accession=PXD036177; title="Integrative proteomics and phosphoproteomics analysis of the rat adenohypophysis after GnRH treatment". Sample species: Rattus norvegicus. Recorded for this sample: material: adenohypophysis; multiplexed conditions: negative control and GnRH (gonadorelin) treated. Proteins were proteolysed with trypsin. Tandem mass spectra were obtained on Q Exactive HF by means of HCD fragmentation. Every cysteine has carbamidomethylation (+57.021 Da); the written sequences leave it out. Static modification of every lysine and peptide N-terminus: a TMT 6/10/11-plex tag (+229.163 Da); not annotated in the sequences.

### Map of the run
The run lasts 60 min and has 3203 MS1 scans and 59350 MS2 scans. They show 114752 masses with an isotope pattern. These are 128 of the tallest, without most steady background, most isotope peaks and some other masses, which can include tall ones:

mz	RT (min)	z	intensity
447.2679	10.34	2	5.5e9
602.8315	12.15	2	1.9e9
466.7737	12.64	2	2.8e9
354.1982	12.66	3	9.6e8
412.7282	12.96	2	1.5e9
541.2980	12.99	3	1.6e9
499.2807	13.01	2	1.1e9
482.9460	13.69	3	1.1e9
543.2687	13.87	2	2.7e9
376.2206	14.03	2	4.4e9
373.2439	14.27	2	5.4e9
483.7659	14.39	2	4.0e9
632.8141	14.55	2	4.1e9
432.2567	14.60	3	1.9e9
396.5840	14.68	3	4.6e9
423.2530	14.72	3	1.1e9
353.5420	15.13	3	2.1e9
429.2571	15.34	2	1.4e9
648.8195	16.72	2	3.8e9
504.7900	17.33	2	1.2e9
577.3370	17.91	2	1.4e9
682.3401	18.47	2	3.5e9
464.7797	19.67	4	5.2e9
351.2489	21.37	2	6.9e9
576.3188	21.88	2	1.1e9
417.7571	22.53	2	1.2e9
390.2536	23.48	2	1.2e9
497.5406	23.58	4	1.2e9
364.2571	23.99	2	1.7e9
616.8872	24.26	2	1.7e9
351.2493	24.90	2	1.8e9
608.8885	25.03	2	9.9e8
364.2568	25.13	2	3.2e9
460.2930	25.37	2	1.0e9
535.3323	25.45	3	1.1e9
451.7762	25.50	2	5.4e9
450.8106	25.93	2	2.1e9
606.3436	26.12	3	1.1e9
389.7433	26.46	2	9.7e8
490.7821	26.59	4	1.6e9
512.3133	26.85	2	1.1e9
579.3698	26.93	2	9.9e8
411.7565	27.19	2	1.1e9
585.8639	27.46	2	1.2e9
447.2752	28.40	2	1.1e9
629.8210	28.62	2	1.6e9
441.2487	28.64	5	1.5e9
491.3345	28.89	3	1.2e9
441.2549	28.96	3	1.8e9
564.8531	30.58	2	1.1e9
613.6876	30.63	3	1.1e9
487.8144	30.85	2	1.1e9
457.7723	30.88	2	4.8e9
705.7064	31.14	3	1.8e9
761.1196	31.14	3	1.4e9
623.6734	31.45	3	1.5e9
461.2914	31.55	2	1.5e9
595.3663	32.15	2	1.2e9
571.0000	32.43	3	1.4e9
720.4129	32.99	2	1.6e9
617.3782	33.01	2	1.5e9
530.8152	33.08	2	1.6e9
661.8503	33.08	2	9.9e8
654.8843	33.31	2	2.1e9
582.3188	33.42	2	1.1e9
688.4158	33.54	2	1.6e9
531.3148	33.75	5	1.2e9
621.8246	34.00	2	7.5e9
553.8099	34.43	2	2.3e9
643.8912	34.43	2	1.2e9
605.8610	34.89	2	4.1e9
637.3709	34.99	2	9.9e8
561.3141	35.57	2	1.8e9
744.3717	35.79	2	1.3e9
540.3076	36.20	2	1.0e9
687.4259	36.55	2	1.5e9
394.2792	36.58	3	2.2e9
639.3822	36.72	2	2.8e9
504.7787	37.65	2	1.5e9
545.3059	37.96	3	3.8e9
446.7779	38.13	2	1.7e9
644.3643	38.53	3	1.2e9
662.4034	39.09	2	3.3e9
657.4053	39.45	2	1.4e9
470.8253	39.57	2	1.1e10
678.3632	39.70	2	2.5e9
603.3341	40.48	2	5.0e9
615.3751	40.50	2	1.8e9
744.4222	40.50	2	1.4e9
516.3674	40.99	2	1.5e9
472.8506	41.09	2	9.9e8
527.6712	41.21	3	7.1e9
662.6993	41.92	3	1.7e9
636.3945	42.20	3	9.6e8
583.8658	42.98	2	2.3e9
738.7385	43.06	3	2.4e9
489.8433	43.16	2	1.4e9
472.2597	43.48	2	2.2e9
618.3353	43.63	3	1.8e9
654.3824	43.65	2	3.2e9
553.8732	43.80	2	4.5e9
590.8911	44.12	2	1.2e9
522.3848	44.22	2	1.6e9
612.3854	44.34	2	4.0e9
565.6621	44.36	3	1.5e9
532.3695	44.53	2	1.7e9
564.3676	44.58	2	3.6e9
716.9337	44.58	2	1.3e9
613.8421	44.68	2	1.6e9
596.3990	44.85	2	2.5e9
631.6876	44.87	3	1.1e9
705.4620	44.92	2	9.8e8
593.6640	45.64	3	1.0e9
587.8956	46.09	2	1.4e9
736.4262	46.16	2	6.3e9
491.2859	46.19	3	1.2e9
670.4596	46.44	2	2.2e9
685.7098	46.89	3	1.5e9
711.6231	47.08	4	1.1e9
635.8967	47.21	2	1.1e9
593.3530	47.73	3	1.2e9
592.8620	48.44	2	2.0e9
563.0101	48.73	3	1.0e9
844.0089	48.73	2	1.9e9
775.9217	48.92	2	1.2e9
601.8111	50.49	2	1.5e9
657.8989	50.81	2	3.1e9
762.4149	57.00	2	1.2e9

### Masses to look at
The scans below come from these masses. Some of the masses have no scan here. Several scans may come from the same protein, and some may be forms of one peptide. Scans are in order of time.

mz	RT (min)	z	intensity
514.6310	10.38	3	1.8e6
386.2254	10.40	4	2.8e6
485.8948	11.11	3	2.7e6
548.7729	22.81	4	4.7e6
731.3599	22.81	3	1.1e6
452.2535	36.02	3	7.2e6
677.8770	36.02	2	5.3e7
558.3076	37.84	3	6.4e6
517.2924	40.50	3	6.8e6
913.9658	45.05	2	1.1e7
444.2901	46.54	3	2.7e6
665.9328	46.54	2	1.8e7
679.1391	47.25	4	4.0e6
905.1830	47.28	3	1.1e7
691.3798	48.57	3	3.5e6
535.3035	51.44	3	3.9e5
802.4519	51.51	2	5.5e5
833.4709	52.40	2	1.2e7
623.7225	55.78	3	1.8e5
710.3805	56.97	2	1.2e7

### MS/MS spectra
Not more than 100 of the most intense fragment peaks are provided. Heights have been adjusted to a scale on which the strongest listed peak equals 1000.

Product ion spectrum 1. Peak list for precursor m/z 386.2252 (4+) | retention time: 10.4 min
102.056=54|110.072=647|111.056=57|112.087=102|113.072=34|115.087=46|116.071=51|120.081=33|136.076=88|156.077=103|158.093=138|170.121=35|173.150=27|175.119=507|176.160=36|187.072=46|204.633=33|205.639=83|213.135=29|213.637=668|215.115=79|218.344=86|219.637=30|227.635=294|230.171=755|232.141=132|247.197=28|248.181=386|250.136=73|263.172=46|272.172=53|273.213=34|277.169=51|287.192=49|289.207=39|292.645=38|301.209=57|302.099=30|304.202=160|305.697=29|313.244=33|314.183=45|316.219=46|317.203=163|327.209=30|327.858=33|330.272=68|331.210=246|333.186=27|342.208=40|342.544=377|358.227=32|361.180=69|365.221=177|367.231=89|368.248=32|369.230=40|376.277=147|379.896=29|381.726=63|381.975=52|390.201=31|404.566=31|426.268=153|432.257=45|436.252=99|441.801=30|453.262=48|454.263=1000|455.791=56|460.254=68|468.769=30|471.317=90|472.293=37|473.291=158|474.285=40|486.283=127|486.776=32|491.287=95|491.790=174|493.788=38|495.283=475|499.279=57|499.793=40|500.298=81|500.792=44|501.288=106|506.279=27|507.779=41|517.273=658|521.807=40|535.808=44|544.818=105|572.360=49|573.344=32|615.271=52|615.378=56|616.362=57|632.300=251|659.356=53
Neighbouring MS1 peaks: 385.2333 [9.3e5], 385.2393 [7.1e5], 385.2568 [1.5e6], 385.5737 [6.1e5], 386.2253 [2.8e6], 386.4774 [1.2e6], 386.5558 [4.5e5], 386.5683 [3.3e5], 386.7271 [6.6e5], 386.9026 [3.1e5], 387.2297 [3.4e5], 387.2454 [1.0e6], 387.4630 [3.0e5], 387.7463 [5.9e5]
Assignment: SHVKN[Deamidated]GEVGR, probability 99%
Source protein: Serine and arginine repetitive matrix 1 (Srrm1, F7FND9)
Annotation:
102.056,immonium E
110.072,immonium H
112.087,immonium R-NH3
158.093,y_1-NH3
175.119,y_1
187.072,int(GE)
215.115,y_2-NH3
227.635,b_2(2+)
230.171,intact tag
232.141,y_2
250.136,y_5-H2O(2+)
277.169,b_3(2+)
289.207,a_1
302.099,int(N[Deamidated]GE)
304.202,b_4(3+)
314.183,y_3-NH3
317.203,b_1
331.210,y_3
342.544,b_5(3+)
381.726,precursor-H2O(4+)
381.975,precursor-H2O(4+) isotope
404.566,b_7(3+)
426.268,a_2
436.252,b_2-H2O
454.263,b_2
460.254,y_4
473.291,int(KN[Deamidated])
486.283,y_7-H2O(2+)
495.283,y_7(2+)
517.273,y_5
535.808,y_8-H2O(2+)
544.818,y_8(2+)
572.360,int(VKN[Deamidated])
615.271,y_6-NH3
632.300,y_6
659.356,int(KN[Deamidated]GE)

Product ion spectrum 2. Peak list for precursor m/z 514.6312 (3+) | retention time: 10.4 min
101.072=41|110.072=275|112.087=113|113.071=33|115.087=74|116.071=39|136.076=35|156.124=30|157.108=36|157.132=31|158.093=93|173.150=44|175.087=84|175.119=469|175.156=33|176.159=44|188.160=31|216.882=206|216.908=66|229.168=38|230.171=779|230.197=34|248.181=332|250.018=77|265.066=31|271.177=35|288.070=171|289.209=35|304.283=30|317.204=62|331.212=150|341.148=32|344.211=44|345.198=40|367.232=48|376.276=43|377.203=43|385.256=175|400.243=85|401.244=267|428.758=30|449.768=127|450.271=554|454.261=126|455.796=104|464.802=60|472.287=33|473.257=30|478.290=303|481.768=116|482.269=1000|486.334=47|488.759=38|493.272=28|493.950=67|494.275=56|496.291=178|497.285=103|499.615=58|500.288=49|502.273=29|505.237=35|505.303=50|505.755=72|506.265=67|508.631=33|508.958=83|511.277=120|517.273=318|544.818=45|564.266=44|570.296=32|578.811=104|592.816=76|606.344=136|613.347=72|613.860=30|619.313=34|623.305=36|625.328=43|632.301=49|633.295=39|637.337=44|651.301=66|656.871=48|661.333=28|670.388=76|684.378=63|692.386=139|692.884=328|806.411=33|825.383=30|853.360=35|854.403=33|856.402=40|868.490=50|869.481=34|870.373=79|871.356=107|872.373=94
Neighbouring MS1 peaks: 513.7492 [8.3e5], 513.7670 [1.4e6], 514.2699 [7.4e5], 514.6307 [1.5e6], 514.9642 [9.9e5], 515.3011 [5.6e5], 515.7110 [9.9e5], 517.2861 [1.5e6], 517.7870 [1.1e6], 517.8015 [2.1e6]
Same neutral mass as scan 1, in a different charge state and at about the same time. Shared peaks include that scan's b_1, b_2, y_1, y_3, y_5, y_6 and y_8(2+).
Assignment: SHVKN[Deamidated]GEVGR, probability 95%
Source protein: Serine and arginine repetitive matrix 1 (Srrm1, F7FND9)
Annotation:
110.072,immonium H
112.087,immonium R-NH3
157.108,y_1-H2O
158.093,y_1-NH3
175.119,y_1
230.171,intact tag
289.209,a_1
317.204,b_1
331.212,y_3
454.261,b_2
455.796,b_4(2+)
508.631,precursor-H2O(3+)
508.958,precursor-NH3(3+)
517.273,y_5
544.818,y_8(2+)
606.344,b_7(2+)
613.347,y_9(2+)
632.301,y_6

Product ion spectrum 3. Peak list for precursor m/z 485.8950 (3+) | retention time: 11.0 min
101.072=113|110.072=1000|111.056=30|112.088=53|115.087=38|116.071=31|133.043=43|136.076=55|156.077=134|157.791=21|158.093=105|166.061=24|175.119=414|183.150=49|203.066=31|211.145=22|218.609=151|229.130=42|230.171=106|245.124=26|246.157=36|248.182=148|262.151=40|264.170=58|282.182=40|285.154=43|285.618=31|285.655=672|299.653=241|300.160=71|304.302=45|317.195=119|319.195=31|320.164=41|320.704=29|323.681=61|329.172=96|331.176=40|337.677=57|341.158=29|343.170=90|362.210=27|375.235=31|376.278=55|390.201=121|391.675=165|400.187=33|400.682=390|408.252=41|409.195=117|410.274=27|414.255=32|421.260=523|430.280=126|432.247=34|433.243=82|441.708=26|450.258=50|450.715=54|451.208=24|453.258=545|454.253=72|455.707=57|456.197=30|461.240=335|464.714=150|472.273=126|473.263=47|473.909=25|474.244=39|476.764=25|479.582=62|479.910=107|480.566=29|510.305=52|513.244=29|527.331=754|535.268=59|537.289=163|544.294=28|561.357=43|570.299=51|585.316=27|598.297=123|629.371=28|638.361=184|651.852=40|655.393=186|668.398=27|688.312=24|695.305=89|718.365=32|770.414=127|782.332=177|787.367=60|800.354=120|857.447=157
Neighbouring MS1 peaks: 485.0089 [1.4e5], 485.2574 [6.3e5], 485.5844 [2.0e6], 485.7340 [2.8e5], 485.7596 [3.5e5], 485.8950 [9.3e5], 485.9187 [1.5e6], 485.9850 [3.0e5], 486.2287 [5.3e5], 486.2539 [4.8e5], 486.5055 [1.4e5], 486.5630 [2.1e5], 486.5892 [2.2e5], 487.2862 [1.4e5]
Assignment: GYSHSCCLSR, probability 99%
Source protein: dipeptidyl-peptidase IV (Dpp8, A6J5D8)
Annotation:
110.072,immonium H
112.088,immonium R-NH3
133.043,immonium C(cam)
136.076,immonium Y
158.093,y_1-NH3
175.119,y_1
230.171,intact tag
245.124,y_2-NH3
262.151,y_2
337.677,b_4(2+)
375.235,y_3
391.675,y_6(2+)
432.247,b_2-H2O
450.258,b_2
535.268,y_4
537.289,b_3
695.305,y_5
782.332,y_6
Looks chimeric with: CAHSDQPLAAR [z=3] - y_2 246.157, y_3 317.195, y_4 430.280, b_2 461.240, y_5 527.331, b_3 598.297, y_6 655.393, y_7 770.414, b_5 800.354, y_8 857.447

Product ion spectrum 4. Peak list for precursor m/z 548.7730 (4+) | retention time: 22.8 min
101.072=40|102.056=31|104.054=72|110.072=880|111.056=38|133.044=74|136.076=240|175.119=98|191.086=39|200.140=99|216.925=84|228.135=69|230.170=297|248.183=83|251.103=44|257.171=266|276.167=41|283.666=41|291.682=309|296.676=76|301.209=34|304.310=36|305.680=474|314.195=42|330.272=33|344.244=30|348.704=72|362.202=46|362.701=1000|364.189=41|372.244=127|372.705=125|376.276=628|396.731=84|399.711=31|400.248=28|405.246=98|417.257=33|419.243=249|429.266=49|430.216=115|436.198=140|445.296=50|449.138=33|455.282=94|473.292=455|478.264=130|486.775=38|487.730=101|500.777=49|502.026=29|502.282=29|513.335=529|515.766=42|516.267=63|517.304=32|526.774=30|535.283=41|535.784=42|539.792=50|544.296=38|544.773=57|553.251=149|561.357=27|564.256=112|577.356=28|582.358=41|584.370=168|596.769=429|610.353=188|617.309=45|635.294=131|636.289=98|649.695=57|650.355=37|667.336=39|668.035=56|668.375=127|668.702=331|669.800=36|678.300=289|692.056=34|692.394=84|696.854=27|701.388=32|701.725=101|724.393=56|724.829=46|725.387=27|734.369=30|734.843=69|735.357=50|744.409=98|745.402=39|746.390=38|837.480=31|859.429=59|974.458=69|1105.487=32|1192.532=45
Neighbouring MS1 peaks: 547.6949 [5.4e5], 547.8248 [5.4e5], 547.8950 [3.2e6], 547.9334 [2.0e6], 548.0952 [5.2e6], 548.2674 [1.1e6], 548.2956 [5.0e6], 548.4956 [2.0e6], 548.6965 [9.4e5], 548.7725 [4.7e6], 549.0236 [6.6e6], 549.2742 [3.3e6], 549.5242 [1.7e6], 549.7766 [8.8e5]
Assignment: AATHNLYSMDDCAHK, probability 99%
Source protein: N-terminal kinase-like protein (Scyl1, Q5M9F8)
Annotation:
104.054,immonium M
110.072,immonium H
133.044,immonium C(cam)
136.076,immonium Y
200.140,int(NL-CO)
228.135,int(NL)
230.170,intact tag
251.103,int(YS)
257.171,y_2(2+)
296.676,b_4-H2O(2+)
301.209,b_1
305.680,b_4(2+)
362.701,b_5(2+)
364.189,y_4-NH3(2+)
372.244,b_2
372.705,y_4(2+)
376.276,y_1
419.243,b_6(2+)
430.216,y_5(2+)
445.296,a_3
455.282,b_3-H2O
473.292,b_3
487.730,y_6(2+)
500.777,b_7(2+)
513.335,y_2
535.283,b_8-H2O(2+)
535.784,b_8-H2O(2+) isotope
544.296,b_8(2+)
553.251,y_7(2+)
582.358,a_4
584.370,y_3
596.769,y_8(2+)
610.353,b_4
678.300,y_9(2+)
724.393,b_5
734.843,y_10(2+)
744.409,y_4
837.480,b_6
859.429,y_5
974.458,y_6
1105.487,y_7
1192.532,y_8

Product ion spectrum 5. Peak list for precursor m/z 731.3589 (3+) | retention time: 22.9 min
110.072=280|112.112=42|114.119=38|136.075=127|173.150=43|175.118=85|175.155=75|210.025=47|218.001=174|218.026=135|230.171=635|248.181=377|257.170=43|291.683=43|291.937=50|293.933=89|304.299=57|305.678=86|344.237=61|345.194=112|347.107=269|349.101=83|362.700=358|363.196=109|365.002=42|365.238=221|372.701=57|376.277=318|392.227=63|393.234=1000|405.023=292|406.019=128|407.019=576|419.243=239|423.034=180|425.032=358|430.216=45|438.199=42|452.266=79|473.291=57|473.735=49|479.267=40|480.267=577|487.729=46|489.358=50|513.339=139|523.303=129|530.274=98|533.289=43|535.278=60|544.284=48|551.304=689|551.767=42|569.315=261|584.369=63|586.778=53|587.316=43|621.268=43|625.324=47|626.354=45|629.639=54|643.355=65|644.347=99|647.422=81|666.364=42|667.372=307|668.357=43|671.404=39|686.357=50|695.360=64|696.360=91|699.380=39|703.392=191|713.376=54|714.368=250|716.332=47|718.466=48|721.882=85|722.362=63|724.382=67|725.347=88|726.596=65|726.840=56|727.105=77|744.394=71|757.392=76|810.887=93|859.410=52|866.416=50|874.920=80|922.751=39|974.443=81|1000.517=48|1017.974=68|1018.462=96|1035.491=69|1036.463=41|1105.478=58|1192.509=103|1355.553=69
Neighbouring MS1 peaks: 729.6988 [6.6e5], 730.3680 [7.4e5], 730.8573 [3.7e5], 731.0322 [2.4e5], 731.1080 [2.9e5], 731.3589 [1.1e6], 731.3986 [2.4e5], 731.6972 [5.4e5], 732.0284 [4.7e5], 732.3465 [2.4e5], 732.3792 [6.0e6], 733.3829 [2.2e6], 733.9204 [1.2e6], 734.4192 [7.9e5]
The same neutral mass as scan 4, in a different charge state and at about the same time. Shared peaks include scan 4's y_3, y_4, y_4(2+), y_5(2+), y_6, y_6(2+), y_7 and y_8.
Assignment: AATHNLYSMDDCAHK, probability 99%
Source protein: N-terminal kinase-like protein (Scyl1, Q5M9F8)
Annotation:
110.072,immonium H
136.075,immonium Y
230.171,intact tag
257.170,y_2(2+)
305.678,b_4(2+)
362.700,b_5(2+)
372.701,y_4(2+)
376.277,y_1
419.243,b_6(2+)
430.216,y_5(2+)
473.291,b_3
487.729,y_6(2+)
513.339,y_2
535.278,b_8-H2O(2+)
544.284,b_8(2+)
584.369,y_3
716.332,b_11-NH3(2+)
724.382,b_5
725.347,precursor-H2O(3+)
744.394,y_4
974.443,y_6
1105.478,y_7
1192.509,y_8

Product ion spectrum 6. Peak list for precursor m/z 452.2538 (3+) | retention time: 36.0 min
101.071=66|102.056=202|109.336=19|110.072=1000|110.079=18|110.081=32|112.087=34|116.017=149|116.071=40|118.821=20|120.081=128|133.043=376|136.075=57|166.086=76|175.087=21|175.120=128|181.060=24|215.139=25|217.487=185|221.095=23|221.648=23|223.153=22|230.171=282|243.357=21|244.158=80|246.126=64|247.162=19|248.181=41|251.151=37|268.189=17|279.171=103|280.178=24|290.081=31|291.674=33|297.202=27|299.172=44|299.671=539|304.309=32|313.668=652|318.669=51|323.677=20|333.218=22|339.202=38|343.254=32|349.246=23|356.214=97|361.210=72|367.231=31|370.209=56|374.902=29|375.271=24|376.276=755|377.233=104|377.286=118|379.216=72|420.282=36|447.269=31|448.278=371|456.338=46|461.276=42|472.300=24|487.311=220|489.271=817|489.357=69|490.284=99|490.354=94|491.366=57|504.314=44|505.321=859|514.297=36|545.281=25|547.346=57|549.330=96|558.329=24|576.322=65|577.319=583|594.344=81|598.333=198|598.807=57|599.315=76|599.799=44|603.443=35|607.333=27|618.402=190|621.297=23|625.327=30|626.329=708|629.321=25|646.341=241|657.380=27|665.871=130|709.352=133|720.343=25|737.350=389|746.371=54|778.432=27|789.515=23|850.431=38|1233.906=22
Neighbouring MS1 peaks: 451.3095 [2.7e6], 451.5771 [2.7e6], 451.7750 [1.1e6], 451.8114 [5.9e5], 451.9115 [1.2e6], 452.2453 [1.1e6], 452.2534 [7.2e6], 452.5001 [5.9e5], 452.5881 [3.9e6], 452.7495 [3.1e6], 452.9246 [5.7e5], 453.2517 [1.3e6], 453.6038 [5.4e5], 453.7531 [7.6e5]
Assignment: FAECLEK, probability 99%
Source protein: Serine and arginine repetitive matrix 1 (Srrm1, F7FND9)
Annotation:
102.056,immonium E
120.081,immonium F
133.043,immonium C(cam)
230.171,intact tag
244.158,y_2-H2O(2+)
349.246,a_1
376.276,y_1
377.233,b_1
420.282,a_2
448.278,b_2
487.311,y_2-H2O
505.321,y_2
549.330,a_3
577.319,b_3
618.402,y_3
709.352,a_4
737.350,b_4
778.432,y_4
850.431,b_5

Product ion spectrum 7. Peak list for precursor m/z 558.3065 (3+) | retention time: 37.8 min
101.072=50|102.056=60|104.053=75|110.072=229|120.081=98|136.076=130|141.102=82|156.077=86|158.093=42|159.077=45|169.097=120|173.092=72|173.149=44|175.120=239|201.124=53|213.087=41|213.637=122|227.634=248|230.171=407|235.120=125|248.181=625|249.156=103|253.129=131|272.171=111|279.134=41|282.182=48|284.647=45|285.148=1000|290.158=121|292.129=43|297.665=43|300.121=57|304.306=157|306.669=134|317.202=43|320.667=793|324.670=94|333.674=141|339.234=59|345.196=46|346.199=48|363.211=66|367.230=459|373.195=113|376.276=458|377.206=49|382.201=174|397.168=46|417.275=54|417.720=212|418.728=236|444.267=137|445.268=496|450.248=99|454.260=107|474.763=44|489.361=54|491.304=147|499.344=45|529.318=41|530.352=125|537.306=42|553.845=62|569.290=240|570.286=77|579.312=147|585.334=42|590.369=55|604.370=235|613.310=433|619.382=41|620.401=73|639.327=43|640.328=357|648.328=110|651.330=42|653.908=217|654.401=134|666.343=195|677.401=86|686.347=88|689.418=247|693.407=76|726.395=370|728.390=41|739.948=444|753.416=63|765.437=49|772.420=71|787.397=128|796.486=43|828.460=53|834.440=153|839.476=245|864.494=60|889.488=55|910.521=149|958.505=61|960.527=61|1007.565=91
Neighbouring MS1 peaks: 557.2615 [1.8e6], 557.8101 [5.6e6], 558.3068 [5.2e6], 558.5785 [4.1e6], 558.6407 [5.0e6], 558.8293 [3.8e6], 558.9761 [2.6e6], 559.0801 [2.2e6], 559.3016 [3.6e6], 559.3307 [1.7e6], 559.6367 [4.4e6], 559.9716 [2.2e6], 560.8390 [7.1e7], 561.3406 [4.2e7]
Assignment: HPDSPALLYQFR, probability 99%
Source protein: Actin related protein 8 (Actr8, A0ABK0LPE7)
Annotation:
101.072,immonium Q
110.072,immonium H
120.081,immonium F
136.076,immonium Y
158.093,y_1-NH3
175.120,y_1
230.171,intact tag
282.182,int(PAL)
290.158,b_3(2+)
300.121,int(PDS)
324.670,b_4-H2O(2+)
333.674,b_4(2+)
339.234,a_1
367.230,b_1
373.195,b_5-H2O(2+)
382.201,b_5(2+)
417.720,b_6(2+)
450.248,y_3
579.312,b_3
613.310,y_4
648.328,b_4-H2O
666.343,b_4
726.395,y_5
834.440,b_6
839.476,y_6
910.521,y_7
1007.565,y_8

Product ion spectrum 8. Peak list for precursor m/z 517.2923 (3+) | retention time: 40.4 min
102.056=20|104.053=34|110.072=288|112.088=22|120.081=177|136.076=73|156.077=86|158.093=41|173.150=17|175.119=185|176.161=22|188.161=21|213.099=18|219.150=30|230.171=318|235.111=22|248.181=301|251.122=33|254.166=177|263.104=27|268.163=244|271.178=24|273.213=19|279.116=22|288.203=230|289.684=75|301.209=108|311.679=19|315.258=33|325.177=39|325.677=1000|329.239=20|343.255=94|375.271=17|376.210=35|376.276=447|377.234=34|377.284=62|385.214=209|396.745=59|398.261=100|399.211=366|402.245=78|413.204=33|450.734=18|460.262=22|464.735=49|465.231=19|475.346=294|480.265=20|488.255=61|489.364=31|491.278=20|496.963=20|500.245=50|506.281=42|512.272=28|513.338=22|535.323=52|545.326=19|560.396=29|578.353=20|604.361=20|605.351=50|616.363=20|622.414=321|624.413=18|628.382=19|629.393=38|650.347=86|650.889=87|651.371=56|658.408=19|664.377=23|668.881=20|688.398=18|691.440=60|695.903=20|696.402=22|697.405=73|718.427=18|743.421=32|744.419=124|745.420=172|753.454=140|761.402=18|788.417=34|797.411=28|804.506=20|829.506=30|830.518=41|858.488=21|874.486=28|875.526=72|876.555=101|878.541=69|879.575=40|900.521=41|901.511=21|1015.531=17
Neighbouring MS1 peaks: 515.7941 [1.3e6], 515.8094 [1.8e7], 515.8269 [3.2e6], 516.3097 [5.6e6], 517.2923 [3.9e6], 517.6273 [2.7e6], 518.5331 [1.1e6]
Assignment: APHDFMFVK, probability 99%
Source protein: dipeptidyl-peptidase IV (Dpp8, A6J5D8)
Annotation:
104.053,immonium M
110.072,immonium H
120.081,immonium F
230.171,intact tag
251.122,int(FM-CO)
263.104,int(DF)
268.163,b_3(2+)
273.213,a_1
279.116,int(FM)
301.209,b_1
325.677,b_4(2+)
376.276,y_1
377.234,y_4(2+)
398.261,b_2
399.211,b_5(2+)
464.735,b_6(2+)
475.346,y_2
535.323,b_3
622.414,y_3
650.347,b_4
753.454,y_4
797.411,b_5
900.521,y_5

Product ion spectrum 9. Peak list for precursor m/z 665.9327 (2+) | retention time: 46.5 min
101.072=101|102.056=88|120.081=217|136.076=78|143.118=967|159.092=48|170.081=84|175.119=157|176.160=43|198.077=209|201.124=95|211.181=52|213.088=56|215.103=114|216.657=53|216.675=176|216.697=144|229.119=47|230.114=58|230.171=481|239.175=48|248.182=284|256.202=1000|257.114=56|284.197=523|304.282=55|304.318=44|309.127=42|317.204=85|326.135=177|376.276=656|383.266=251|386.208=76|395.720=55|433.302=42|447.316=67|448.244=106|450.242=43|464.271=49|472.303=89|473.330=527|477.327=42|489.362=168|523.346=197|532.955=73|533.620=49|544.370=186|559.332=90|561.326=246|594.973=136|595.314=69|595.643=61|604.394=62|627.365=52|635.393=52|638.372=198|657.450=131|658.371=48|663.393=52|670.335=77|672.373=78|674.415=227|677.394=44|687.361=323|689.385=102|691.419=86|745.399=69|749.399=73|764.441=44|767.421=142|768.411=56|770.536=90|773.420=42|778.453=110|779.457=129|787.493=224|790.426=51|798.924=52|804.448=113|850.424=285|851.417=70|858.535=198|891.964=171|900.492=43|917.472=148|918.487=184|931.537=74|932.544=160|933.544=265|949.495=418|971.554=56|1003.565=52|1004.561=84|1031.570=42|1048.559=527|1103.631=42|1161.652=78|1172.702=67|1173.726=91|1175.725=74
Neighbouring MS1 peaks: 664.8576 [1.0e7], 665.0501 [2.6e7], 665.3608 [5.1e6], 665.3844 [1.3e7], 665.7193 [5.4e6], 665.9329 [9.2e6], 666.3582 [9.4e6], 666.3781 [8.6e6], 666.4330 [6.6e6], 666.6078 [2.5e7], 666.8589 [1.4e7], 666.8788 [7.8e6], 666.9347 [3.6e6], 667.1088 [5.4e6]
Assignment: SMLLLAPK, probability 99%
Source protein: N-terminal kinase-like protein (Scyl1, Q5M9F8)
Annotation:
230.171,intact tag
317.204,b_1
376.276,y_1
448.244,b_2
473.330,y_2
544.370,y_3
561.326,b_3
657.450,y_4
674.415,b_4
770.536,y_5
787.493,b_5
858.535,b_6

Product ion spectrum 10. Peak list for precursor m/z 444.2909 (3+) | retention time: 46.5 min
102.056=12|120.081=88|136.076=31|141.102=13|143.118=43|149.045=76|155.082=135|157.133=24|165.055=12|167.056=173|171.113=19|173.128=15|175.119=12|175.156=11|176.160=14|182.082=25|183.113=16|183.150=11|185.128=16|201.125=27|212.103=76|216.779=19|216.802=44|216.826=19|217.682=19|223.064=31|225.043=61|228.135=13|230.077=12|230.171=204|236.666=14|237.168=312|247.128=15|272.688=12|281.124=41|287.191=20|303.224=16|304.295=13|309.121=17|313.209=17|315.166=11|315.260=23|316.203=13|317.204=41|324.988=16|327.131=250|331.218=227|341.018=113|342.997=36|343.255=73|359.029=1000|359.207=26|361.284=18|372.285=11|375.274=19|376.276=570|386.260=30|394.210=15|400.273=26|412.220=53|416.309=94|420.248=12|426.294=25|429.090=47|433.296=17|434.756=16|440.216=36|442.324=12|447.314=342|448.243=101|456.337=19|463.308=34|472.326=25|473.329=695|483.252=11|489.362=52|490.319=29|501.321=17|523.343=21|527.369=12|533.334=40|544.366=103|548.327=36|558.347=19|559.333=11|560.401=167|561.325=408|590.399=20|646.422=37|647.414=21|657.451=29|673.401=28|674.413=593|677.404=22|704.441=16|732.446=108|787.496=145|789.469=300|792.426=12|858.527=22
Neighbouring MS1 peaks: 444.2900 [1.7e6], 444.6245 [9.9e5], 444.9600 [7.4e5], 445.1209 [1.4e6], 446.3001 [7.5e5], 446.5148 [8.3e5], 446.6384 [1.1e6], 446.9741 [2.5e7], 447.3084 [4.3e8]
Same neutral mass as scan 9, in a different charge state and at about the same time. Shared peaks include scan 9's b_3, b_4, b_5, b_6, y_1, y_2, y_3 and y_4.
Assignment: SMLLLAPK, probability 99%
Source protein: N-terminal kinase-like protein (Scyl1, Q5M9F8)
Annotation:
230.171,intact tag
237.168,y_2(2+)
272.688,y_3(2+)
317.204,b_1
376.276,y_1
420.248,a_2
448.243,b_2
473.329,y_2
533.334,a_3
544.366,y_3
561.325,b_3
646.422,a_4
657.451,y_4
674.413,b_4
787.496,b_5
858.527,b_6

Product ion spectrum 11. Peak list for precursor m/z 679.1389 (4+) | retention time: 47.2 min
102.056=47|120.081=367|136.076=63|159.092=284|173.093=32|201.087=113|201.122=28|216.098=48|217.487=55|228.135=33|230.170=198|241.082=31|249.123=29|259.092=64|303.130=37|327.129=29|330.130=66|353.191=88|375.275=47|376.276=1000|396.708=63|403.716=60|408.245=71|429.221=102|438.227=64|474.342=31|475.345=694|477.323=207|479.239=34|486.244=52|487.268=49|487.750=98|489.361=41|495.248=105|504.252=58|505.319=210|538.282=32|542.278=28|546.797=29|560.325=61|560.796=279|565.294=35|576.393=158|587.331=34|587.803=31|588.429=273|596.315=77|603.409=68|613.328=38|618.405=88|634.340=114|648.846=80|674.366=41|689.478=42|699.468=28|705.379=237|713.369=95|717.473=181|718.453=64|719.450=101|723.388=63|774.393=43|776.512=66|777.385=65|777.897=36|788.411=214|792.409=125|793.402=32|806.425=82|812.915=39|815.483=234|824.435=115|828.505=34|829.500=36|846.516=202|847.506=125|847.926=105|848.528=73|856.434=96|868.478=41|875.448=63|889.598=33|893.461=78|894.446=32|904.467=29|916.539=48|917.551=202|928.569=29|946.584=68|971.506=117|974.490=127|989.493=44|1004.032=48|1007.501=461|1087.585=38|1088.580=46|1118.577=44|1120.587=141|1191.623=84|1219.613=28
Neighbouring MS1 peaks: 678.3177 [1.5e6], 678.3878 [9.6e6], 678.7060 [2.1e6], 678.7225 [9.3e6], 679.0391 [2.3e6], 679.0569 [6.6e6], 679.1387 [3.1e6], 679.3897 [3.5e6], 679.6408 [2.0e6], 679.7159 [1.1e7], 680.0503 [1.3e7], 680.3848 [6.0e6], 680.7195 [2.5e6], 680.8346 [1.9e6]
Assignment: RNQDLAPNSAEQASILSLVTK, probability 99%
Source protein: Interleukin enhancer-binding factor 2 (Ilf2, A0A0G2K368)
Annotation:
102.056,immonium E
230.170,intact tag
376.276,y_1
477.323,y_2
576.393,y_3
613.328,b_9(2+)
648.846,b_10(2+)
689.478,y_4
713.369,b_11(2+)
776.512,y_5
812.915,b_13(2+)
847.926,b_14-NH3(2+)
856.434,b_14(2+)
889.598,y_6
904.467,b_15-NH3(2+)
1004.032,b_17-H2O(2+)
Looks chimeric with: GSVNSNWIVGATLEK [z=3] - y_2 505.319, b_4 587.331, y_3 618.405, b_5 674.366, y_4 719.450, b_6 788.411, y_6 847.506, y_7 946.584, b_7 974.490

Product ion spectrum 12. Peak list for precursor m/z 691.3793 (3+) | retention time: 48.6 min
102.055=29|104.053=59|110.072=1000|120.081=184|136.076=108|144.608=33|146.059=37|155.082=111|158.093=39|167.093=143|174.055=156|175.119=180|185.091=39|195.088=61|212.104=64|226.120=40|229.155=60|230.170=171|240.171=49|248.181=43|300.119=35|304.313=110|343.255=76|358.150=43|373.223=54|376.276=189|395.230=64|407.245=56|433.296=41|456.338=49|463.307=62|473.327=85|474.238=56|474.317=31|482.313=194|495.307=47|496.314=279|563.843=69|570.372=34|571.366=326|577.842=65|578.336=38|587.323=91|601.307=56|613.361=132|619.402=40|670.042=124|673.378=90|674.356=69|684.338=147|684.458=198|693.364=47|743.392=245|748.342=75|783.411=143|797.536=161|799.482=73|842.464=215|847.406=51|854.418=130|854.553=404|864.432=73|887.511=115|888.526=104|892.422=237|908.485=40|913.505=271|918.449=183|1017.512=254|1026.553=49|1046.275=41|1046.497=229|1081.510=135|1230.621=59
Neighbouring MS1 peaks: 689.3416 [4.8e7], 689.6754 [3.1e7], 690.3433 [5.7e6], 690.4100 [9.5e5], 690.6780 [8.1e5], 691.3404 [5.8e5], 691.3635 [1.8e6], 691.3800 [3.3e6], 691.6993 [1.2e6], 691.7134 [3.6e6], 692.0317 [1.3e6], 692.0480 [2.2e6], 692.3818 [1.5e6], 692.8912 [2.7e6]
Assignment: ILDLLGHYAVM[Oxidation]NNPTR, probability 99%
Source protein: Interleukin enhancer-binding factor 2 (Ilf2, A0A0G2K368)
Annotation:
104.053,immonium M
110.072,immonium H
136.076,immonium Y
158.093,y_1-NH3
167.093,int(GH-CO)
175.119,y_1
195.088,int(GH)
212.104,int(NP)
230.170,intact tag
343.255,b_1
358.150,int(GHY)
373.223,y_3
456.338,b_2
496.314,b_7(2+)
571.366,b_3
577.842,b_8(2+)
601.307,y_5
613.361,b_9(2+)
670.042,precursor-CH4SO(3+)
748.342,y_6
783.411,y_7-CH4SO
797.536,b_5
847.406,y_7
854.553,b_6
918.449,y_8
1017.512,y_9-CH4SO
1081.510,y_9

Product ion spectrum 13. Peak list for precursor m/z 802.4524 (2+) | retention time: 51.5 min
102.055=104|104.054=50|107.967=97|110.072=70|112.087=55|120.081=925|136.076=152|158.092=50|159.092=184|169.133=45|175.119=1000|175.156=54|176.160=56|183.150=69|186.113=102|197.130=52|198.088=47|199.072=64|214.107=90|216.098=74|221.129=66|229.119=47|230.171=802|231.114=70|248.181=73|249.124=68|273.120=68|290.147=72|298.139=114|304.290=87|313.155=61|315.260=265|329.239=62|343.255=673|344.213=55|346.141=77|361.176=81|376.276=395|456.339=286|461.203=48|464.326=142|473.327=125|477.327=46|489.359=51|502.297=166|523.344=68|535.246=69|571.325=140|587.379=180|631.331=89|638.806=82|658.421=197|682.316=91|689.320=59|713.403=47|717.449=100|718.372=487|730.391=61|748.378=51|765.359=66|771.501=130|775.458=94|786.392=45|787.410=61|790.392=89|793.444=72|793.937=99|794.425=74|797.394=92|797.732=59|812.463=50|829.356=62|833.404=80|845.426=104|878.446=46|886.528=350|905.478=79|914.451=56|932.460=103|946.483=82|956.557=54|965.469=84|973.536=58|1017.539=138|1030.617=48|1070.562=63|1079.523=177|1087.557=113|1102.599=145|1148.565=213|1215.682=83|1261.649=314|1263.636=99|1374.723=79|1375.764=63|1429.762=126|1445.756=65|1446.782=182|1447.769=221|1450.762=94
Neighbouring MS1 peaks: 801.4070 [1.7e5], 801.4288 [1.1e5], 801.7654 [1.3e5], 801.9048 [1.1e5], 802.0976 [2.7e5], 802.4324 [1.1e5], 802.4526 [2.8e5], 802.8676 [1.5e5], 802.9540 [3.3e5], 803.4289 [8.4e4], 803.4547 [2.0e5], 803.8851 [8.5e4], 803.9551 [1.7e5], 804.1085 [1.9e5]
Assignment: ILMAIDSELVDR, probability 99%
Source protein: Exportin-T (Xpot, A0A8I5ZT11)
Annotation:
102.055,immonium E
104.054,immonium M
112.087,immonium R-NH3
158.092,y_1-NH3
175.119,y_1
229.119,int(ID)
230.171,intact tag
273.120,y_2-NH3
290.147,y_2
315.260,a_1
343.255,b_1
456.339,b_2
502.297,y_4
587.379,b_3
658.421,b_4
718.372,y_6
771.501,b_5
793.444,precursor-H2O(2+)
793.937,precursor-NH3(2+)
833.404,y_7
886.528,b_6
946.483,y_8
1102.599,b_8
1148.565,y_10
1215.682,b_9
1261.649,y_11
1429.762,b_11

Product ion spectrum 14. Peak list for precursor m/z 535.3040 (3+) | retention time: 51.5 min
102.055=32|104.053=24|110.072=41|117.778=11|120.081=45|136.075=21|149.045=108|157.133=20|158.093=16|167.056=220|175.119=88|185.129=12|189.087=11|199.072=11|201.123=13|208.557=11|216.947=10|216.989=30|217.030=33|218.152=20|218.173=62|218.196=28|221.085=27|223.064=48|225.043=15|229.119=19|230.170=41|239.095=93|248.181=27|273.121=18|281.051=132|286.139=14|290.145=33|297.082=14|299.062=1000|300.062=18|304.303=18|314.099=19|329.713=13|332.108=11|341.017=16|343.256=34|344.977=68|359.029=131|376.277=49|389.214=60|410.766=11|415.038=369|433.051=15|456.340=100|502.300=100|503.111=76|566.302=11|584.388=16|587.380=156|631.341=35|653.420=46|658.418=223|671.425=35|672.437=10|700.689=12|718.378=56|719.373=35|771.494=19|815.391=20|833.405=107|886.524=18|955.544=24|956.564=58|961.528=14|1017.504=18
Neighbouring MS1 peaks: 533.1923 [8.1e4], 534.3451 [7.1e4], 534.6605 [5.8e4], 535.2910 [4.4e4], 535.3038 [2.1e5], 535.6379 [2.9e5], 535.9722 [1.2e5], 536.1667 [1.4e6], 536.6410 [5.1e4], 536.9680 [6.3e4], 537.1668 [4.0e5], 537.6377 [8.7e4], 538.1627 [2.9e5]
Same neutral mass as scan 13, in a different charge state and at about the same time. Shared peaks include that scan's b_4, b_5, b_6, y_1, y_2, y_4, y_6 and y_7.
Assignment: ILMAIDSELVDR, probability 99%
Source protein: Exportin-T (Xpot, A0A8I5ZT11)
Annotation:
102.055,immonium E
104.053,immonium M
158.093,y_1-NH3
175.119,y_1
230.170,intact tag
273.121,y_2-NH3
290.145,y_2
314.099,int(DSE-H2O)
332.108,int(DSE)
343.256,b_1
389.214,y_3
456.340,b_2
502.300,y_4
587.380,b_3
631.341,y_5
658.418,b_4
718.378,y_6
771.494,b_5
815.391,y_7-H2O
833.405,y_7
886.524,b_6
955.544,b_7-H2O
1017.504,y_9

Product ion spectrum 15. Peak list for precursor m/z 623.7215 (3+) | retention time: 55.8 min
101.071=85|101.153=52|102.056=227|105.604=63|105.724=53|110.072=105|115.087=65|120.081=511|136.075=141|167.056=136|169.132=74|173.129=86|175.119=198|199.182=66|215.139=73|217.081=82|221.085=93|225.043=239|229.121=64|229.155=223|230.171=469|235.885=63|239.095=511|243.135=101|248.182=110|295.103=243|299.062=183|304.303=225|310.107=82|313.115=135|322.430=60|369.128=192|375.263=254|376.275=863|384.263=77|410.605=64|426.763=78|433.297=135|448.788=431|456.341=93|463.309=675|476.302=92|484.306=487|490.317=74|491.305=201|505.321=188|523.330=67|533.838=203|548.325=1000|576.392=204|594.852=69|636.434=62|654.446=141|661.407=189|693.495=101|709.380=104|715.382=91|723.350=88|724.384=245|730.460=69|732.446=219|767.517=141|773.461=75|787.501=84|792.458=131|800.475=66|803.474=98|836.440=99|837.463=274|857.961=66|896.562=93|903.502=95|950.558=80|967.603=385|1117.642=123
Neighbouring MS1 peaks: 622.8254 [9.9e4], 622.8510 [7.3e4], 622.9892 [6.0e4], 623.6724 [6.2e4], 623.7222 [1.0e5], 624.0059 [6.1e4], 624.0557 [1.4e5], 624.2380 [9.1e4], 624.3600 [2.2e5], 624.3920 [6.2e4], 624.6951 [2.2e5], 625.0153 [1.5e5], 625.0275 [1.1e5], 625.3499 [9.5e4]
Assignment: ILPTLEAVAALGN[Deamidated]K, probability 98%
Source protein: Interleukin enhancer-binding factor 2 (Ilf2, A0A0G2K368)
Annotation:
102.056,immonium E
230.171,intact tag
376.275,y_1
456.341,b_2
491.305,y_2
548.325,y_3
636.434,b_4-H2O
654.446,b_4
661.407,y_4
732.446,y_5
767.517,b_5
803.474,y_6
896.562,b_6
967.603,b_7

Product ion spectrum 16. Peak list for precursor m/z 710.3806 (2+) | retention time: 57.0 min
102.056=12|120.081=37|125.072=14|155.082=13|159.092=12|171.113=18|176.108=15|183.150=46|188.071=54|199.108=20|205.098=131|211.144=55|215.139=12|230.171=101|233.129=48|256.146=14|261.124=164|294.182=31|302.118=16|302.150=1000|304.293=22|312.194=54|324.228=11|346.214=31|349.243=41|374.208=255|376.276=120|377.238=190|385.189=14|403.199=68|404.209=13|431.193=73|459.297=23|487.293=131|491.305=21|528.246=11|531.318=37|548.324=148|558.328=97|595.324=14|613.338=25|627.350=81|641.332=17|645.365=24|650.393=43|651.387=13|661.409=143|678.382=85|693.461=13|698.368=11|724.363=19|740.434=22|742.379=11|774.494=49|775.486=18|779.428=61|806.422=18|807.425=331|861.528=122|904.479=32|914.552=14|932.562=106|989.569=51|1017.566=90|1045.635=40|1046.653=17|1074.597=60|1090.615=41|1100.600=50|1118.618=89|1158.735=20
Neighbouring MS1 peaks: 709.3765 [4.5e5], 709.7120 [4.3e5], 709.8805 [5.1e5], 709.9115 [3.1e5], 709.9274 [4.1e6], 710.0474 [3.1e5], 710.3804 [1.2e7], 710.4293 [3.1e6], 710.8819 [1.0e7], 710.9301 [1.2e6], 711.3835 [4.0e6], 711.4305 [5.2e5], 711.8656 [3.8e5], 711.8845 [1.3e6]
Assignment: FPGFEPLTPW, probability 99%
Source protein: Interleukin enhancer-binding factor 2 (Ilf2, A0A0G2K368)
Annotation:
102.056,immonium E
120.081,immonium F
155.082,int(PG)
159.092,immonium W
171.113,int(TP-CO)
183.150,int(PL-CO)
199.108,int(TP)
205.098,y_1
211.144,int(PL)
215.139,int(LT)
230.171,intact tag
294.182,int(PLT-H2O)
302.150,y_2
312.194,int(PLT)
349.243,a_1
377.238,b_1
385.189,y_3-H2O
403.199,y_3
431.193,int(PGFE)
528.246,int(PGFEP)
531.318,b_3
595.324,y_5-H2O
613.338,y_5
641.332,int(PGFEPL)
650.393,a_4
678.382,b_4
724.363,y_6-H2O
742.379,y_6
779.428,a_5
807.425,b_5
904.479,b_6
989.569,a_7
1017.566,b_7
1090.615,a_8
1100.600,b_8-H2O
1118.618,b_8

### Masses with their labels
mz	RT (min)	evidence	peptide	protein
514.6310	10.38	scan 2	SHVKN[Deamidated]GEVGR	Srrm1
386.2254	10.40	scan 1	SHVKN[Deamidated]GEVGR	Srrm1
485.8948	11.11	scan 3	GYSHSCCLSR	Dpp8
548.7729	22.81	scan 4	AATHNLYSMDDCAHK	Scyl1
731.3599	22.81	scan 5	AATHNLYSMDDCAHK	Scyl1
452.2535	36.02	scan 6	FAECLEK	Srrm1
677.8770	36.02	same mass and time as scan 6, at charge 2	FAECLEK	Srrm1
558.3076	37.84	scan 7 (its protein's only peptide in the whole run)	HPDSPALLYQFR	Actr8 (rests on one peptide)
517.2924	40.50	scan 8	APHDFMFVK	Dpp8
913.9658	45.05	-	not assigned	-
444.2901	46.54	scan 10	SMLLLAPK	Scyl1
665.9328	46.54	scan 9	SMLLLAPK	Scyl1
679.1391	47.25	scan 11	RNQDLAPNSAEQASILSLVTK	Ilf2
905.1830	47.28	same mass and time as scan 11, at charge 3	RNQDLAPNSAEQASILSLVTK	Ilf2
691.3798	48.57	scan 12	ILDLLGHYAVM[Oxidation]NNPTR	Ilf2
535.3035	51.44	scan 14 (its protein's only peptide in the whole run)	ILMAIDSELVDR	Xpot (rests on one peptide)
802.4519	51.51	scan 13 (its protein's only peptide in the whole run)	ILMAIDSELVDR	Xpot (rests on one peptide)
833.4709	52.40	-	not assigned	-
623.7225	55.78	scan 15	ILPTLEAVAALGN[Deamidated]K	Ilf2
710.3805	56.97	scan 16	FPGFEPLTPW	Ilf2

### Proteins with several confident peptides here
- Scans 1, 2 and 6: 2 peptides of Serine and arginine repetitive matrix 1 (Srrm1, F7FND9). These scans cover residues 30-36 and 508-517 of its 922 residues.
- Scans 3 and 8: 2 peptides of dipeptidyl-peptidase IV (Dpp8, A6J5D8). These scans cover residues 73-81 and 564-573 of its 892 residues.
- Scans 4, 5, 9 and 10: 2 peptides of N-terminal kinase-like protein (Scyl1, Q5M9F8). These scans cover residues 411-418 and 492-506 of its 807 residues.
- Scans 11, 12, 15 and 16: 4 peptides of Interleukin enhancer-binding factor 2 (Ilf2, A0A0G2K368). These scans cover residues 60-80, 128-141 and 234-259 of its 390 residues.